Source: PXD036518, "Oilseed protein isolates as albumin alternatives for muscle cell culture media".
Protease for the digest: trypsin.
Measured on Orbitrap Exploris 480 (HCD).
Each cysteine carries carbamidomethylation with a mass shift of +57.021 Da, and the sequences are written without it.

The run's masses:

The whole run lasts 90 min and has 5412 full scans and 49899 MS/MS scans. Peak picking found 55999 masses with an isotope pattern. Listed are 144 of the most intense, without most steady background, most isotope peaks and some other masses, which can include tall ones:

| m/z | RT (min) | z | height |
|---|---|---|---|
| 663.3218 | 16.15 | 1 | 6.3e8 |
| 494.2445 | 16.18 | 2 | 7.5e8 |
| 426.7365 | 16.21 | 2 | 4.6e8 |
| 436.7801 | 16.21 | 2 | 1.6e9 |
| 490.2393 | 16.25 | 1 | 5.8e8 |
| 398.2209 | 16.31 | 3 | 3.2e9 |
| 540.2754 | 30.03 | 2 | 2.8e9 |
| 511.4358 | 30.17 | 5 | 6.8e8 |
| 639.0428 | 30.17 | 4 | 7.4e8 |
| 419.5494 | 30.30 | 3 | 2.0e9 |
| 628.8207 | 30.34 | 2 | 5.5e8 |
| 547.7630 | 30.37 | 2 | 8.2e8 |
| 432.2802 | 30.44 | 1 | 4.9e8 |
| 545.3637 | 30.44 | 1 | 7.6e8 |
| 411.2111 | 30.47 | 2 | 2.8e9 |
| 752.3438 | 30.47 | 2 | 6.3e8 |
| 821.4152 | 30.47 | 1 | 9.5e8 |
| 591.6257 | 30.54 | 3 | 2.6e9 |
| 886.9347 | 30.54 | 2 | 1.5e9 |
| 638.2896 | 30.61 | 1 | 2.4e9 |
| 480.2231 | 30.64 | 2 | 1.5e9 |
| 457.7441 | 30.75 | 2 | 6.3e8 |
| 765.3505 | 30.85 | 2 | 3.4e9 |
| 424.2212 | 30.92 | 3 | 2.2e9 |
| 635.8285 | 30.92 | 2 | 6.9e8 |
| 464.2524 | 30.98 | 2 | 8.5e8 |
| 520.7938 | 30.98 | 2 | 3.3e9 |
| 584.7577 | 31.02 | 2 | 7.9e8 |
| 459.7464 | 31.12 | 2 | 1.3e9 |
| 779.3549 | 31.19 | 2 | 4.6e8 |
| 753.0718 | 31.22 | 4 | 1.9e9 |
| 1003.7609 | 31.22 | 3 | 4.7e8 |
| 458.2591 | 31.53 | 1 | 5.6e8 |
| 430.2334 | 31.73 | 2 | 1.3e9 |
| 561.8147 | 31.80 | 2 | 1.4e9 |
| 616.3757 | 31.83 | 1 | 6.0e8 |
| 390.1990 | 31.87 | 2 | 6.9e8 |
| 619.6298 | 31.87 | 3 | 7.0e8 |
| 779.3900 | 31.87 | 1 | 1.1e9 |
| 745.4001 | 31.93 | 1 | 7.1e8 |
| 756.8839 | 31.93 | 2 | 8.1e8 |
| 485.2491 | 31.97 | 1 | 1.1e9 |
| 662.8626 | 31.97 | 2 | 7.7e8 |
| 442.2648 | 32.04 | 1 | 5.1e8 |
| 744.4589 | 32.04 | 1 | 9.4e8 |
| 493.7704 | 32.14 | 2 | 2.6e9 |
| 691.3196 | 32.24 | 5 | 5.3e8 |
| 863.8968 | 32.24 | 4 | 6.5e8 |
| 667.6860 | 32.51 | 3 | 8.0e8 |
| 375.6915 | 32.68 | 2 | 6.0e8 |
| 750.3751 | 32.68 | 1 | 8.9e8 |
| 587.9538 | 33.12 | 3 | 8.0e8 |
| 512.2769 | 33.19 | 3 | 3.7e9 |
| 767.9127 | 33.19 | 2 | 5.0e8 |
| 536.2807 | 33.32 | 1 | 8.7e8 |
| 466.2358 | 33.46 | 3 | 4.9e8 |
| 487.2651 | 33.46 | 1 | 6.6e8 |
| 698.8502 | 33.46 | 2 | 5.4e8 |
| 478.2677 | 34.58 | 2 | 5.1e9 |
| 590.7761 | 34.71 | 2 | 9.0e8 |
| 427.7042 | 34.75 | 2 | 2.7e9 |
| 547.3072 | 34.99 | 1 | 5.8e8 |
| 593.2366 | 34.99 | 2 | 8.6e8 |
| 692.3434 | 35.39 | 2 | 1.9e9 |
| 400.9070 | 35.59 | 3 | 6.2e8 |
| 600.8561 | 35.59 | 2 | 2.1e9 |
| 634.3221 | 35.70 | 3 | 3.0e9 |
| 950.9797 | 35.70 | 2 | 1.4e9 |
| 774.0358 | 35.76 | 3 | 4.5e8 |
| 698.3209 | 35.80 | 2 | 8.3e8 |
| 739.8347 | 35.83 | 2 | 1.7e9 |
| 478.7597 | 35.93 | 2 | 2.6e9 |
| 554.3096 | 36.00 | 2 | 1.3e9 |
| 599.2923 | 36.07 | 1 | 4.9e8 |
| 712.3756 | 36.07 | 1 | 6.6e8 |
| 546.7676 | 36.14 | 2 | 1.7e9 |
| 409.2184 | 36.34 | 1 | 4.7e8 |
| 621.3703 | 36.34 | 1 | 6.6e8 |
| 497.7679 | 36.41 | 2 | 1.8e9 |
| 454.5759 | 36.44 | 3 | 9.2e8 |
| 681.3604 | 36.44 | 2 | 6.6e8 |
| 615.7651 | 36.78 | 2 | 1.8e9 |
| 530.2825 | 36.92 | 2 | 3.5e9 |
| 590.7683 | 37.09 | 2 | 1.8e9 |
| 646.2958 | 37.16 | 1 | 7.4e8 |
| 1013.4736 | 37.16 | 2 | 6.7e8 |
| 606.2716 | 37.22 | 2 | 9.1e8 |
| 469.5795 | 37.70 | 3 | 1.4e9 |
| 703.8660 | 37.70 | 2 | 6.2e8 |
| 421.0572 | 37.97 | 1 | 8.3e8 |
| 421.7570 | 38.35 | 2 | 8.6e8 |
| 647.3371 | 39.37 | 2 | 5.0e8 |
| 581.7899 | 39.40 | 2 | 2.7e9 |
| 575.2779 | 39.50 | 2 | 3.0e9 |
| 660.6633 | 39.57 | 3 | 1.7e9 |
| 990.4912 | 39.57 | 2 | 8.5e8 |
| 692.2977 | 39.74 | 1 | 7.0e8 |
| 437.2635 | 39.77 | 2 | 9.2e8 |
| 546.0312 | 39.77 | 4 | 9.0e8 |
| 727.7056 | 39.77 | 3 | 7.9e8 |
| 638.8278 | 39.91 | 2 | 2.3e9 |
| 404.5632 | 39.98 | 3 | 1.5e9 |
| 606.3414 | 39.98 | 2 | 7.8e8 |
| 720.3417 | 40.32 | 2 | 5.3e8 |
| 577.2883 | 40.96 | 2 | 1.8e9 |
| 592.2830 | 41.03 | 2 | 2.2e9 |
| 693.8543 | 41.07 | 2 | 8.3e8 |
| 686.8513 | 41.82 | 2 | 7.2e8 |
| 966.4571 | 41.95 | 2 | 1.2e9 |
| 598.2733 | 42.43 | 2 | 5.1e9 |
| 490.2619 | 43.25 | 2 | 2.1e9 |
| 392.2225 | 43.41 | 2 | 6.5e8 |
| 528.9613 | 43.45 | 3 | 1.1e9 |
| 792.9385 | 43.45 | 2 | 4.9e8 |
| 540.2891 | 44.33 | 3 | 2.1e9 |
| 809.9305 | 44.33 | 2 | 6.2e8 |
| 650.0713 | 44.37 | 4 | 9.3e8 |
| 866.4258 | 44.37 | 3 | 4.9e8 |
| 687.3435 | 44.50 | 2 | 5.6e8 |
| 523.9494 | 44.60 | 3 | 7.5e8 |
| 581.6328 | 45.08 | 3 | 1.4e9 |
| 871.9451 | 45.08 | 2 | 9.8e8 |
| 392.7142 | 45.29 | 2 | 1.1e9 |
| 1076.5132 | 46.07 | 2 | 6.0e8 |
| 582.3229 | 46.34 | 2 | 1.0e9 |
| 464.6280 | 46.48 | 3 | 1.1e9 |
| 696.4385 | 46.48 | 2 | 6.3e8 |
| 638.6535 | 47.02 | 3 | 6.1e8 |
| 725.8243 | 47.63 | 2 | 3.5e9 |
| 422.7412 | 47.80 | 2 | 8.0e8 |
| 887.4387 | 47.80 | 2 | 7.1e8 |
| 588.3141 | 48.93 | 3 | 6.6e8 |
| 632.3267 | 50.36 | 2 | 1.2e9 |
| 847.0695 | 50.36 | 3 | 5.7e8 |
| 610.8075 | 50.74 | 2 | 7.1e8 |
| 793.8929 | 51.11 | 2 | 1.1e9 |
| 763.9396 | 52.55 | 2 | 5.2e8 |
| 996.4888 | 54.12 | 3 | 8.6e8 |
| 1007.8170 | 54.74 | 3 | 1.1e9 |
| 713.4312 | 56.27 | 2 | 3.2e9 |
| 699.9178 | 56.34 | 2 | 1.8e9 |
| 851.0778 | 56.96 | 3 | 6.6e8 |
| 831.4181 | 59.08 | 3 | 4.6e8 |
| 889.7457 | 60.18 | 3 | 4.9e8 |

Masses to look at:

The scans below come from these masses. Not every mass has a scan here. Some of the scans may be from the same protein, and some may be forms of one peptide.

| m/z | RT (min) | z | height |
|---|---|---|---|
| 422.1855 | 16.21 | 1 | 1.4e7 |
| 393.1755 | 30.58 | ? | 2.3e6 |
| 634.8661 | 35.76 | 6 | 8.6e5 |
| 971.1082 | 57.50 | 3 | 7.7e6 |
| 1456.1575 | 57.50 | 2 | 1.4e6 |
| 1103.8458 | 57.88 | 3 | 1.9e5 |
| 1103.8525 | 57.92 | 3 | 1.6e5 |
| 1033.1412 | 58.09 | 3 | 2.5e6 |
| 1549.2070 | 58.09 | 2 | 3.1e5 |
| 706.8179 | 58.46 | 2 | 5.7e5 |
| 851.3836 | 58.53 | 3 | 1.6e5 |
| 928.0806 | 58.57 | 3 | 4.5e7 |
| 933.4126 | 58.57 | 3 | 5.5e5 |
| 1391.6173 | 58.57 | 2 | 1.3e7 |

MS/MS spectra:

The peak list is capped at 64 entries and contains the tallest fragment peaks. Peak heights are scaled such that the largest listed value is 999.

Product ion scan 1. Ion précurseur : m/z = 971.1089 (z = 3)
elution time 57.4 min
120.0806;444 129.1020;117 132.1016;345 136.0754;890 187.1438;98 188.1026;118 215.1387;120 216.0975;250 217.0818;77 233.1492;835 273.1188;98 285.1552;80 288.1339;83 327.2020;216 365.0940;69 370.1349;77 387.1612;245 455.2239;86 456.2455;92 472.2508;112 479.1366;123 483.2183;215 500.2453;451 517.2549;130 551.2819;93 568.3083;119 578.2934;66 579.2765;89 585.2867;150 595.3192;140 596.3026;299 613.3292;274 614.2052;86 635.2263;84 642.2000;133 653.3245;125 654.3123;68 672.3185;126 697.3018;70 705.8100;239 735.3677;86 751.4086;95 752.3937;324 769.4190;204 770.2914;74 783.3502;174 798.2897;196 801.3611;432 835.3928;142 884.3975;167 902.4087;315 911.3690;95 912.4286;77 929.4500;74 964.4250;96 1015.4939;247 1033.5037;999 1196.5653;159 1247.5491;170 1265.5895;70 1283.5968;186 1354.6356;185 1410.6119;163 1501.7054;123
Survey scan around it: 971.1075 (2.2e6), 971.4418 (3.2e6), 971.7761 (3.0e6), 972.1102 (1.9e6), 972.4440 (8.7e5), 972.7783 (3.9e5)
Candidate: NTGNLLGVCGM[+15.9949]NYFASYPTKEESETL (firm)
Source protein: P34 probable thiol protease (P22895)
Identified fragments: 120.0806: immonium F | 132.1016: y1 | 136.0754: immonium Y | 188.1026: a2 | 215.1387: y2-H2O | 216.0975: b2 | 217.0818: int ES | 233.1492: y2 | 273.1188: b3 | 285.1552: int GNL | 327.2020: int PTK | 365.0940: int CGM[+15.9949] | 370.1349: b4-NH3 | 387.1612: b4 | 456.2455: int PTKE | 472.2508: a5 | 479.1366: int CGM[+15.9949]N | 483.2183: b5-NH3 | 500.2453: b5 | 517.2549: y9++ | 585.2867: int PTKEE | 595.3192: b6-H2O | 596.3026: b6-NH3 | 613.3292: b6 | 653.3245: b7-NH3 | 672.3185: int PTKEES | 751.4086: b8-H2O | 752.3937: b8-NH3 | 769.4190: b8 | 912.4286: b9-NH3 | 929.4500: b9 | 1015.4939: y9-H2O | 1033.5037: y9 | 1196.5653: y10 | 1247.5491: b12 | 1265.5895: y11-H2O | 1283.5968: y11 | 1354.6356: y12 | 1410.6119: b13 | 1501.7054: y13

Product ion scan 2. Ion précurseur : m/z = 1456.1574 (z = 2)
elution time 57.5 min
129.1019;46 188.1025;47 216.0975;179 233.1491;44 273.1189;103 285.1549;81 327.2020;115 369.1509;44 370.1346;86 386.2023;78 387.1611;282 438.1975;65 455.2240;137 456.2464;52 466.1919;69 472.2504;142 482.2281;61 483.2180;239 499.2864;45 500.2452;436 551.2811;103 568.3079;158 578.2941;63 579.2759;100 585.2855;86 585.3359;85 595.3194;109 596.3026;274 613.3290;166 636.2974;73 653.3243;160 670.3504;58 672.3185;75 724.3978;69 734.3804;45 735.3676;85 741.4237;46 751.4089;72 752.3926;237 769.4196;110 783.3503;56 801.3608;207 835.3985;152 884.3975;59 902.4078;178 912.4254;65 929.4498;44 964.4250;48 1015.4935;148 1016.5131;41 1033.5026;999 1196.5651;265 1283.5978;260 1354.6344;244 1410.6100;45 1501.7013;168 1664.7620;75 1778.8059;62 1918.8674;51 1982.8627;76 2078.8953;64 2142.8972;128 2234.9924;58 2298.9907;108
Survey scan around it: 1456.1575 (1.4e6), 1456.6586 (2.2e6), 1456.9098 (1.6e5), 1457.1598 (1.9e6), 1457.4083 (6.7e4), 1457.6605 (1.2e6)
The same neutral mass as scan 1, at another charge and at about the same time. Shared peaks include scan 1's b9, b13, y2, y9, y10, y11, y12 and y13.
Candidate: NTGNLLGVCGM[+15.9949]NYFASYPTKEESETL (firm)
Source protein: P34 probable thiol protease (P22895)
Identified fragments: 188.1025: a2 | 216.0975: b2 | 233.1491: y2 | 273.1189: b3 | 285.1549: int GNL | 327.2020: int PTK | 369.1509: b4-H2O | 370.1346: b4-NH3 | 386.2023: int TGNL | 387.1611: b4 | 456.2464: int PTKE | 472.2504: a5 | 483.2180: b5-NH3 | 500.2452: b5 | 585.2855: int PTKEE | 585.3359: a6 | 595.3194: b6-H2O | 596.3026: b6-NH3 | 613.3290: b6 | 653.3243: b7-NH3 | 670.3504: b7 | 672.3185: int PTKEES | 741.4237: a8 | 751.4089: b8-H2O | 752.3926: b8-NH3 | 769.4196: b8 | 835.3985: y7 | 912.4254: b9-NH3 | 929.4498: b9 | 1015.4935: y9-H2O | 1033.5026: y9 | 1196.5651: y10 | 1283.5978: y11 | 1354.6344: y12 | 1410.6100: b13 | 1501.7013: y13 | 1664.7620: y14 | 1778.8059: y15 | 1918.8674: y17-CH4SO | 1982.8627: y17 | 2078.8953: y18-CH4SO | 2142.8972: y18 | 2234.9924: y20-CH4SO | 2298.9907: y20

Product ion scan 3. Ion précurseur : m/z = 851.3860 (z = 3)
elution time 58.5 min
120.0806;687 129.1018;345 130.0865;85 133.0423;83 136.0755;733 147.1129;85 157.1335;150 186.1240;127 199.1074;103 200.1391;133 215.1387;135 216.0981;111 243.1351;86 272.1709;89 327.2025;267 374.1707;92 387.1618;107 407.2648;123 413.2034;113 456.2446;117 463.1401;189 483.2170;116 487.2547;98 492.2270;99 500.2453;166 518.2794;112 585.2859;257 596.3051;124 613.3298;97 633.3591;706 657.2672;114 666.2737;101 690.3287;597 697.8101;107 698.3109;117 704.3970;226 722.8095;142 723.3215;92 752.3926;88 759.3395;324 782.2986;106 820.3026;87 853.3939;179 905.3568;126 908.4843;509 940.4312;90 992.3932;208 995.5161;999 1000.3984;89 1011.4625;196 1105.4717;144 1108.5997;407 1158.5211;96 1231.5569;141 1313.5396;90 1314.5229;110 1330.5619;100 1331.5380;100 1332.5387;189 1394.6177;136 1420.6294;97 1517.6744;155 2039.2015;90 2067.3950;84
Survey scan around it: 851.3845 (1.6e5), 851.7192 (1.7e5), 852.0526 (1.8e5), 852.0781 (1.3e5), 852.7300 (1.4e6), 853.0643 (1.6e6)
Compared with scan 2, the neutral mass is about 359.16 Da lighter. Shared peaks include that scan's b2, b4, b5 and b6.
Candidate: NTGNLLGVCGMNYFASYPTKEES (firm)
Source protein: P34 probable thiol protease (P22895)
Identified fragments: 120.0806: immonium F | 133.0423: immonium C(cam) | 136.0755: immonium Y | 216.0981: b2 | 327.2025: int PTK | 387.1618: b4 | 456.2446: int PTKE | 463.1401: int CGMN | 483.2170: b5-NH3 | 492.2270: y4 | 500.2453: b5 | 585.2859: int PTKEE | 596.3051: b6-NH3 | 613.3298: b6 | 690.3287: y6 | 752.3926: b8-NH3 | 853.3939: y7 | 940.4312: y8 | 1011.4625: y9 | 1158.5211: y10 | 1231.5569: b12 | 1394.6177: b13

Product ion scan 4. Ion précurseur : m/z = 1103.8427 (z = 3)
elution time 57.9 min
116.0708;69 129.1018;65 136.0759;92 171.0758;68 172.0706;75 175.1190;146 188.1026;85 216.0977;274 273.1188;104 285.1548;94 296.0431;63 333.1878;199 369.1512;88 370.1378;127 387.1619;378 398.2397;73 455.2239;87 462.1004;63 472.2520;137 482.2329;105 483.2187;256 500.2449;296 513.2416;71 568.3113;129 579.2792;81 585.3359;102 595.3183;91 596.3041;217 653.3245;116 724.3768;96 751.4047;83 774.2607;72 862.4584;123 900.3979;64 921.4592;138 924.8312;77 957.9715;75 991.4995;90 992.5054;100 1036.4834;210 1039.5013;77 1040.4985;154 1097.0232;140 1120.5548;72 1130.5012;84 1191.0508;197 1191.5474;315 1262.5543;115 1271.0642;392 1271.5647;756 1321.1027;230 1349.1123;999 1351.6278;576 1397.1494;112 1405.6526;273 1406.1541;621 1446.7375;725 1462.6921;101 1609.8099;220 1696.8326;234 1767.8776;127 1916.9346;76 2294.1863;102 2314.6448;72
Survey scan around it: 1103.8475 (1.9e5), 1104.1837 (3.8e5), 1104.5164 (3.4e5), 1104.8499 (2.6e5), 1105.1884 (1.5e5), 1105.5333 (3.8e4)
Compared with scan 3, this peptide measures about 757.37 Da heavier. Recurring here: that scan's b2, b4 and b5.
Candidate: NTGNLLGVCGMN[+0.9840]YFASYPTKEESETLVSAR (good)
Source protein: P34 probable thiol protease (P22895)
Identified fragments: 136.0759: immonium Y | 172.0706: int GN | 175.1190: y1 | 188.1026: a2 | 216.0977: b2 | 273.1188: b3 | 285.1548: int GNL | 333.1878: y3 | 369.1512: b4-H2O | 370.1378: b4-NH3 | 387.1619: b4 | 398.2397: int GNLL | 472.2520: a5 | 482.2329: b5-H2O | 483.2187: b5-NH3 | 500.2449: b5 | 595.3183: b6-H2O | 596.3041: b6-NH3 | 653.3245: b7-NH3 | 751.4047: b8-H2O | 862.4584: y8 | 957.9715: y17++ | 991.4995: y9 | 992.5054: y9 isotope | 1039.5013: y18++ | 1097.0232: y19++ | 1120.5548: y10 | 1191.0508: y21++ | 1191.5474: y21++ isotope | 1262.5543: y22-NH3++ | 1271.0642: y22++ | 1271.5647: y22++ isotope | 1349.1123: y24++ | 1397.1494: y25-NH3++ | 1405.6526: y25++ | 1406.1541: y25++ isotope | 1446.7375: y13 | 1609.8099: y14 | 1696.8326: y15 | 1767.8776: y16

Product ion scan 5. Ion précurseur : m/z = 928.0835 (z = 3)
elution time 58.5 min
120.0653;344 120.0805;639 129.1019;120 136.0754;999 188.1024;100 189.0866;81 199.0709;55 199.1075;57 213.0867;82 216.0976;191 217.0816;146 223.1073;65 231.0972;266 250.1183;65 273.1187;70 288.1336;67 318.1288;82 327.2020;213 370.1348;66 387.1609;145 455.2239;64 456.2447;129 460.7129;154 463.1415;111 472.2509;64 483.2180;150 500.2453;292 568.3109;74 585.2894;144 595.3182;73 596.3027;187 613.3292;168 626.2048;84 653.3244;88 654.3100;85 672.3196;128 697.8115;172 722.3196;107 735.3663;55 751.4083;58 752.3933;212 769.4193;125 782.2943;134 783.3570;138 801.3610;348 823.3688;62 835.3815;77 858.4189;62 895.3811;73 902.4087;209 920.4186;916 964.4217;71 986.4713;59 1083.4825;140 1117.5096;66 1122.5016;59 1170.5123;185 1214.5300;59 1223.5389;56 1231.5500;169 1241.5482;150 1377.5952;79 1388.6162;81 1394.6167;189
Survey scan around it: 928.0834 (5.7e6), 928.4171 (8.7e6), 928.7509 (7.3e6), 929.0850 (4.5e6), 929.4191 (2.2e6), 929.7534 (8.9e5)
Compared with scan 3, this peptide measures about 230.09 Da heavier. Recurring here: that scan's b2, b4, b5, b6, b12 and b13. Shifted by that mass: that scan's y4 to 722.3196 (y6 here), y6 to 920.4186 (y8 here), y7 to 1083.4825 (y9 here), y8 to 1170.5123 (y10 here), y9 to 1241.5482 (y11 here).
Candidate: NTGNLLGVCGMNYFASYPTKEESET (firm)
Source protein: P34 probable thiol protease (P22895)
Identified fragments: 120.0653: y1 | 120.0805: immonium F | 136.0754: immonium Y | 188.1024: a2 | 189.0866: int ES-CO | 199.0709: b2-NH3 | 199.1075: int PT | 216.0976: b2 | 217.0816: int ES | 231.0972: y2-H2O | 273.1187: b3 | 318.1288: y3-H2O | 327.2020: int PTK | 370.1348: b4-NH3 | 387.1609: b4 | 456.2447: int PTKE | 460.7129: y8++ | 463.1415: int CGMN | 472.2509: a5 | 483.2180: b5-NH3 | 500.2453: b5 | 585.2894: int PTKEE | 595.3182: b6-H2O | 596.3027: b6-NH3 | 613.3292: b6 | 653.3244: b7-NH3 | 672.3196: int PTKEES | 722.3196: y6 | 751.4083: b8-H2O | 752.3933: b8-NH3 | 769.4193: b8 | 823.3688: y7 | 902.4087: y8-H2O | 920.4186: y8 | 986.4713: b10 | 1083.4825: y9 | 1117.5096: b11 | 1170.5123: y10 | 1214.5300: b12-NH3 | 1223.5389: y11-H2O | 1231.5500: b12 | 1241.5482: y11 | 1377.5952: b13-NH3 | 1388.6162: y12 | 1394.6167: b13

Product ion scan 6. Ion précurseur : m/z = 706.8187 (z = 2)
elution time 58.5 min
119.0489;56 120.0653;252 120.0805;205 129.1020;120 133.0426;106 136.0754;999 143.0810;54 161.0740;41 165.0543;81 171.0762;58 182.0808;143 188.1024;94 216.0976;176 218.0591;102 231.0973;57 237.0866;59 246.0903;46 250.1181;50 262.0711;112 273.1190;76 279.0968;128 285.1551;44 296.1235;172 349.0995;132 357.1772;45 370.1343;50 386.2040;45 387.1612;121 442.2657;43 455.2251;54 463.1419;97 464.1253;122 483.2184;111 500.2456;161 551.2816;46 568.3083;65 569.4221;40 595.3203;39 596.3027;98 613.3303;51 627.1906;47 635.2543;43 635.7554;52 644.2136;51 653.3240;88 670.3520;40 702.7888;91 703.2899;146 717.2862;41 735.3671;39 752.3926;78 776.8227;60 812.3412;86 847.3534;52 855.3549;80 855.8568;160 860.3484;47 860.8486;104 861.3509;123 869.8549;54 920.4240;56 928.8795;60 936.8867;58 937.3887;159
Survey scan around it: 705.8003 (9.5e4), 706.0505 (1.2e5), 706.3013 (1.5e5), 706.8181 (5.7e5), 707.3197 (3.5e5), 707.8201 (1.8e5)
Compared with scan 3, this peptide measures about 1139.51 Da lighter. Recurring here: scan 3's b2, b4, b5 and b6.
Candidate: NTGNLLGVCGMNY (firm)
Source protein: P34 probable thiol protease (P22895)
Identified fragments: 133.0426: immonium C(cam) | 136.0754: immonium Y | 182.0808: y1 | 188.1024: a2 | 216.0976: b2 | 218.0591: int CG | 246.0903: int MN | 273.1190: b3 | 279.0968: y2-NH3 | 285.1551: int GNL | 296.1235: y2 | 349.0995: int CGM | 370.1343: b4-NH3 | 386.2040: int TGNL | 387.1612: b4 | 463.1419: int CGMN | 483.2184: b5-NH3 | 500.2456: b5 | 595.3203: b6-H2O | 596.3027: b6-NH3 | 613.3303: b6 | 627.1906: y5-NH3 | 644.2136: y5 | 653.3240: b7-NH3 | 670.3520: b7 | 752.3926: b8-NH3

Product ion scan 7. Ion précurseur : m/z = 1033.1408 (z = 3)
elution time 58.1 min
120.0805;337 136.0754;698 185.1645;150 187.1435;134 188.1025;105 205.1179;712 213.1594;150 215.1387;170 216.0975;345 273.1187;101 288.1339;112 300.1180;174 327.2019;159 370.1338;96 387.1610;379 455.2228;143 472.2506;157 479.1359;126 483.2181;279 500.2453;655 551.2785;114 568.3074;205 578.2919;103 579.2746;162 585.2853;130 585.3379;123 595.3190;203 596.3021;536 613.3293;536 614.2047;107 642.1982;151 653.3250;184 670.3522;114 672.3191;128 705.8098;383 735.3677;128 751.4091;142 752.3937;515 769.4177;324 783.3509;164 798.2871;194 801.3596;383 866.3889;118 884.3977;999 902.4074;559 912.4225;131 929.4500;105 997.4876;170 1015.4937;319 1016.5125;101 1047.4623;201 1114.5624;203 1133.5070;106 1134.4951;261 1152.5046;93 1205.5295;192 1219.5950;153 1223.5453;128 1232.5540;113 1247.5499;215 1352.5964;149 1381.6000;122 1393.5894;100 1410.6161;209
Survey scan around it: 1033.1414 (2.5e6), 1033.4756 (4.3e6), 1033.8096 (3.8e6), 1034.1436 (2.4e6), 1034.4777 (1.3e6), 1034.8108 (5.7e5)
Against scan 1, the neutral mass is about 186.10 Da heavier. Recurring here: that scan's b3, b4, b5, b6, b8, b9, b12 and b13. Moved by the same mass: that scan's y9 to 1219.5950 (y11 here).
Candidate: NTGNLLGVCGM[+15.9949]NYFASYPTKEESETLVS (firm)
Source protein: P34 probable thiol protease (P22895)
Identified fragments: 120.0805: immonium F | 136.0754: immonium Y | 185.1645: int LV-CO | 187.1435: int TL-CO | 188.1025: a2 | 205.1179: y2 | 213.1594: int LV | 215.1387: int TL | 216.0975: b2 | 273.1187: b3 | 327.2019: int PTK | 370.1338: b4-NH3 | 387.1610: b4 | 472.2506: a5 | 479.1359: int CGM[+15.9949]N | 483.2181: b5-NH3 | 500.2453: b5 | 585.2853: int PTKEE | 585.3379: a6 | 595.3190: b6-H2O | 596.3021: b6-NH3 | 613.3293: b6 | 653.3250: b7-NH3 | 670.3522: b7 | 672.3191: int PTKEES | 751.4091: b8-H2O | 752.3937: b8-NH3 | 769.4177: b8 | 912.4225: b9-NH3 | 929.4500: b9 | 1047.4623: y18-H2O++ | 1133.5070: b11 | 1205.5295: y21-H2O++ | 1219.5950: y11 | 1223.5453: b22-NH3++ | 1247.5499: b12 | 1381.6000: b25-H2O++ | 1393.5894: b13-NH3 | 1410.6161: b13

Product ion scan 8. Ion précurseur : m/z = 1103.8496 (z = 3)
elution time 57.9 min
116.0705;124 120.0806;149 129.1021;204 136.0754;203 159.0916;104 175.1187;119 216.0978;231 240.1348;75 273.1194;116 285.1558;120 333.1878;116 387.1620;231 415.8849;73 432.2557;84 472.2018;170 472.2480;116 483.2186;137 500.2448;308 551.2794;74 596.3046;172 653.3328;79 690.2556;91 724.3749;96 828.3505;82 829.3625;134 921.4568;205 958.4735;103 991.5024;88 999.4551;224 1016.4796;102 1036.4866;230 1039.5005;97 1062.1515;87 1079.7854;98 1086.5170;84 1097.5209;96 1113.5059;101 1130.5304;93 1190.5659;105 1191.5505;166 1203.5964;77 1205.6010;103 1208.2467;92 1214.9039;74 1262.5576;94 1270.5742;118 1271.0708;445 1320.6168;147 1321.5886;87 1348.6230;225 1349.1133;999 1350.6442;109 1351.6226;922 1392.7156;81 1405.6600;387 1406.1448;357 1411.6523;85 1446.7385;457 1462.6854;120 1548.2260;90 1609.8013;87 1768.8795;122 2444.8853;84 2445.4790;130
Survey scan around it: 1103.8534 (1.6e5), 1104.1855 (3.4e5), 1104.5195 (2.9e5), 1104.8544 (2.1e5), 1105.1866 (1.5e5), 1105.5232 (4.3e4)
The same precursor as scan 4 and at about the same time. Recurring here: that scan's y3, y9, y13, y14, y18++, y22++, y24++ and y25++.
Candidate: NTGNLLGVCGMN[+0.9840]YFASYPTKEESETLVSAR (fair)
Source protein: P34 probable thiol protease (P22895), if the peptide is right
Identified fragments: 120.0806: immonium F | 136.0754: immonium Y | 175.1187: y1 | 216.0978: b2 | 273.1194: b3 | 285.1558: int GNL | 333.1878: y3 | 387.1620: b4 | 432.2557: y4 | 472.2480: a5 | 483.2186: b5-NH3 | 500.2448: b5 | 596.3046: b6-NH3 | 653.3328: b7-NH3 | 991.5024: y9 | 1039.5005: y18++ | 1262.5576: y22-NH3++ | 1271.0708: y22++ | 1320.6168: y23++ | 1349.1133: y24++ | 1405.6600: y25++ | 1446.7385: y13 | 1609.8013: y14

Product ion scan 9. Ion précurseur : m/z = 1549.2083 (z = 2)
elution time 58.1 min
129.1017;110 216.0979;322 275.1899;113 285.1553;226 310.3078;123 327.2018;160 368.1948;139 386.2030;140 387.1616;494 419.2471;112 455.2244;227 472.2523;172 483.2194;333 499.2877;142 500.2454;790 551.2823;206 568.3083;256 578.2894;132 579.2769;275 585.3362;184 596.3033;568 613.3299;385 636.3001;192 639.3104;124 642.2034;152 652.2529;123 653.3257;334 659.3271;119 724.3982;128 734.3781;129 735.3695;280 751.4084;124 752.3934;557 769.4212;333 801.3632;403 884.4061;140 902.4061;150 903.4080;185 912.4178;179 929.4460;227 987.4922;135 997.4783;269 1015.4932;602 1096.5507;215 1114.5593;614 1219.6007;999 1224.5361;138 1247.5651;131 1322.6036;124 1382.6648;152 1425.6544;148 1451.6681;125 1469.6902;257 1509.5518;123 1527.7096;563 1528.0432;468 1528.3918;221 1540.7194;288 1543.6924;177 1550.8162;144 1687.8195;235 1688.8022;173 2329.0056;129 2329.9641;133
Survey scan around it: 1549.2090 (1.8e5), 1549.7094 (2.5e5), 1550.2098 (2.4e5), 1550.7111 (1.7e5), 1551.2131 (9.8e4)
The same neutral mass as scan 7, in a different charge state and at about the same time. Shared peaks include that scan's b2, b4, b5, b6, b8, b9, b12 and y11.
Candidate: NTGNLLGVCGM[+15.9949]NYFASYPTKEESETLVS (good)
Source protein: P34 probable thiol protease (P22895)
Identified fragments: 216.0979: b2 | 285.1553: int GNL | 327.2018: int PTK | 386.2030: int TGNL | 387.1616: b4 | 419.2471: y4 | 472.2523: a5 | 483.2194: b5-NH3 | 500.2454: b5 | 585.3362: a6 | 596.3033: b6-NH3 | 613.3299: b6 | 653.3257: b7-NH3 | 751.4084: b8-H2O | 752.3934: b8-NH3 | 769.4212: b8 | 912.4178: b9-NH3 | 929.4460: b9 | 1219.6007: y11 | 1247.5651: b12 | 1382.6648: y12 | 1451.6681: y13-H2O | 1469.6902: y13 | 1540.7194: y14 | 1687.8195: y15 | 2329.0056: y20

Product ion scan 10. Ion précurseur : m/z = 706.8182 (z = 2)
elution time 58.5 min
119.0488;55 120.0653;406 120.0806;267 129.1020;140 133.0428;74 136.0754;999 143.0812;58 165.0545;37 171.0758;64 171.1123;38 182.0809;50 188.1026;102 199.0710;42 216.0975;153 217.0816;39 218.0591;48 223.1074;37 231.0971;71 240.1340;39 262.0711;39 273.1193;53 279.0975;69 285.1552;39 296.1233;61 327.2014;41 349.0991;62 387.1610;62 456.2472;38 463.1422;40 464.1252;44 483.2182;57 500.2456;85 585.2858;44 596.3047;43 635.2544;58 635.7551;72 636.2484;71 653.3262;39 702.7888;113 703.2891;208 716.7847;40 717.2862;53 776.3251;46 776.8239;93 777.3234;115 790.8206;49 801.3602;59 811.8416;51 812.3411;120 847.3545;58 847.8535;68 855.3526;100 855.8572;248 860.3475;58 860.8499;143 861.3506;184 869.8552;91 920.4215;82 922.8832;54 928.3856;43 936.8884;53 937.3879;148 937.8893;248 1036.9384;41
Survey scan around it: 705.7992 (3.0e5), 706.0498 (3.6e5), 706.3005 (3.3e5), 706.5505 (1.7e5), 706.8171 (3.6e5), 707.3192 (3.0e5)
Same precursor as scan 6 and at about the same time. Shared peaks include scan 6's b2, b3, b4, b5, y1 and y2.
Candidate: NTGNLLGVCGMNY (good)
Source protein: P34 probable thiol protease (P22895)
Identified fragments: 133.0428: immonium C(cam) | 136.0754: immonium Y | 182.0809: y1 | 188.1026: a2 | 199.0710: b2-NH3 | 216.0975: b2 | 273.1193: b3 | 279.0975: y2-NH3 | 285.1552: int GNL | 296.1233: y2 | 349.0991: int CGM | 387.1610: b4 | 463.1422: int CGMN | 483.2182: b5-NH3 | 500.2456: b5 | 596.3047: b6-NH3 | 653.3262: b7-NH3

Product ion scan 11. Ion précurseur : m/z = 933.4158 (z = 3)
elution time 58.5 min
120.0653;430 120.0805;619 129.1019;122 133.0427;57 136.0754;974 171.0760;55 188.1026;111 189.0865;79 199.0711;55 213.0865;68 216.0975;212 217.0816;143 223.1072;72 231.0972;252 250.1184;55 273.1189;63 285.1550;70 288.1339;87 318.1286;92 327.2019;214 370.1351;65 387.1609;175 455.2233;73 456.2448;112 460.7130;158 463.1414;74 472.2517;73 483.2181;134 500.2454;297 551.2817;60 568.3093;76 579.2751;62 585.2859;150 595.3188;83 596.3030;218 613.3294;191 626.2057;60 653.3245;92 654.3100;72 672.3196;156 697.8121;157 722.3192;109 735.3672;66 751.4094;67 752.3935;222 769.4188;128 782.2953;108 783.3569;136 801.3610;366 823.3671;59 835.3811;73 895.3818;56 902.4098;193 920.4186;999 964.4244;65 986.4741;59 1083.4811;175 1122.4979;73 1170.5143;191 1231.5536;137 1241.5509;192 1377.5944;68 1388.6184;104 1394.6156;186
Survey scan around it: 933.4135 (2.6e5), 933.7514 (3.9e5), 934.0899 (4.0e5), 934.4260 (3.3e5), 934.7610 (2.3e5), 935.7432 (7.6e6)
Compared with scan 5, the neutral mass is about 16.00 Da heavier. Shared peaks include scan 5's y6, y7, y8, y8++, y9, y10, y11 and y12.
Candidate: NTGNLLGVCGM[+15.9949]NYFASYPTKEESET (firm)
Source protein: P34 probable thiol protease (P22895)
Identified fragments: 120.0653: y1 | 120.0805: immonium F | 133.0427: immonium C(cam) | 136.0754: immonium Y | 188.1026: a2 | 189.0865: int ES-CO | 199.0711: b2-NH3 | 216.0975: b2 | 217.0816: int ES | 231.0972: y2-H2O | 273.1189: b3 | 285.1550: int GNL | 318.1286: y3-H2O | 327.2019: int PTK | 370.1351: b4-NH3 | 387.1609: b4 | 456.2448: int PTKE | 460.7130: y8++ | 472.2517: a5 | 483.2181: b5-NH3 | 500.2454: b5 | 585.2859: int PTKEE | 595.3188: b6-H2O | 596.3030: b6-NH3 | 613.3294: b6 | 653.3245: b7-NH3 | 672.3196: int PTKEES | 722.3192: y6 | 751.4094: b8-H2O | 752.3935: b8-NH3 | 769.4188: b8 | 823.3671: y7 | 902.4098: y8-H2O | 920.4186: y8 | 986.4741: b10 | 1083.4811: y9 | 1170.5143: y10 | 1241.5509: y11 | 1388.6184: y12

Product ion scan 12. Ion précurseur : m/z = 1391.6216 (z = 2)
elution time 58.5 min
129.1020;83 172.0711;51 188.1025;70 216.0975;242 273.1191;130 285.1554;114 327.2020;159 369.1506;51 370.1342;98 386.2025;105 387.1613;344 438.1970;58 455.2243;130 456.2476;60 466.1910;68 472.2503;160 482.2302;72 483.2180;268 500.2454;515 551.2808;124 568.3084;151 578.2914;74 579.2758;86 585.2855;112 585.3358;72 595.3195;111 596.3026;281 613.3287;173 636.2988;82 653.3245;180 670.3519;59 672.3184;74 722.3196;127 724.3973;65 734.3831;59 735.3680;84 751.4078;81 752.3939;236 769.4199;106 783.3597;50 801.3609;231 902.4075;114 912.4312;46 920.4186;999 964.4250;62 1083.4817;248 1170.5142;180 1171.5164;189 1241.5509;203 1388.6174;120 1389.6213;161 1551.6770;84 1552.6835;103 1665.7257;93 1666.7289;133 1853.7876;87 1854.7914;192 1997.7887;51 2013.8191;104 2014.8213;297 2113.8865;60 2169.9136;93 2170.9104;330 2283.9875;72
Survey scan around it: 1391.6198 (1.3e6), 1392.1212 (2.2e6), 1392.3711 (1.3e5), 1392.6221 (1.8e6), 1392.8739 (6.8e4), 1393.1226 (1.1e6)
The same neutral mass as scan 5, in a different charge state and at about the same time. Recurring here: scan 5's b6, b8, y6, y8, y9, y10, y11 and y12.
Candidate: NTGNLLGVCGMNYFASYPTKEESET (firm)
Source protein: P34 probable thiol protease (P22895)
Identified fragments: 172.0711: int GN | 188.1025: a2 | 216.0975: b2 | 273.1191: b3 | 285.1554: int GNL | 327.2020: int PTK | 369.1506: b4-H2O | 370.1342: b4-NH3 | 386.2025: int TGNL | 387.1613: b4 | 456.2476: int PTKE | 472.2503: a5 | 482.2302: b5-H2O | 483.2180: b5-NH3 | 500.2454: b5 | 585.2855: int PTKEE | 585.3358: a6 | 595.3195: b6-H2O | 596.3026: b6-NH3 | 613.3287: b6 | 653.3245: b7-NH3 | 670.3519: b7 | 672.3184: int PTKEES | 722.3196: y6 | 751.4078: b8-H2O | 752.3939: b8-NH3 | 769.4199: b8 | 902.4075: y8-H2O | 912.4312: b9-NH3 | 920.4186: y8 | 1083.4817: y9 | 1170.5142: y10 | 1171.5164: y10 isotope | 1241.5509: y11 | 1388.6174: y12 | 1389.6213: y12 isotope | 1551.6770: y13 | 1552.6835: y13 isotope | 1665.7257: y14 | 1666.7289: y14 isotope | 1853.7876: y16 | 2013.8191: y17 | 2169.9136: y19

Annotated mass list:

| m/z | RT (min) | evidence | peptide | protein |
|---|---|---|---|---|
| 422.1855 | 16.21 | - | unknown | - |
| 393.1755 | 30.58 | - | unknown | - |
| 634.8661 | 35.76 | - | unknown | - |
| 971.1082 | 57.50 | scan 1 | NTGNLLGVCGM[+15.9949]NYFASYPTKEESETL | P34 probable thiol protease (P22895) |
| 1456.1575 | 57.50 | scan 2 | NTGNLLGVCGM[+15.9949]NYFASYPTKEESETL | P34 probable thiol protease (P22895) |
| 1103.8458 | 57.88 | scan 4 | NTGNLLGVCGMN[+0.9840]YFASYPTKEESETLVSAR | P34 probable thiol protease (P22895) |
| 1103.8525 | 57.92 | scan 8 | NTGNLLGVCGMN[+0.9840]YFASYPTKEESETLVSAR (uncertain) | P34 probable thiol protease (P22895), if the peptide is right |
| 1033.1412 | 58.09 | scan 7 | NTGNLLGVCGM[+15.9949]NYFASYPTKEESETLVS | P34 probable thiol protease (P22895) |
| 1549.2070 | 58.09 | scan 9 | NTGNLLGVCGM[+15.9949]NYFASYPTKEESETLVS | P34 probable thiol protease (P22895) |
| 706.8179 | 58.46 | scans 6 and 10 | NTGNLLGVCGMNY | P34 probable thiol protease (P22895) |
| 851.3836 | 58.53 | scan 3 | NTGNLLGVCGMNYFASYPTKEES | P34 probable thiol protease (P22895) |
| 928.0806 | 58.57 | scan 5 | NTGNLLGVCGMNYFASYPTKEESET | P34 probable thiol protease (P22895) |
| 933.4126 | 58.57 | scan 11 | NTGNLLGVCGM[+15.9949]NYFASYPTKEESET | P34 probable thiol protease (P22895) |
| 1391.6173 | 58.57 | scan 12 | NTGNLLGVCGMNYFASYPTKEESET | P34 probable thiol protease (P22895) |

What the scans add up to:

- Scans 1, 2, 3, 4, 5, 6, 7, 9, 10, 11 and 12: 6 peptides of P34 probable thiol protease (P22895). These scans cover residues 338-367 of its 379 residues. Scan 8 may belong here too.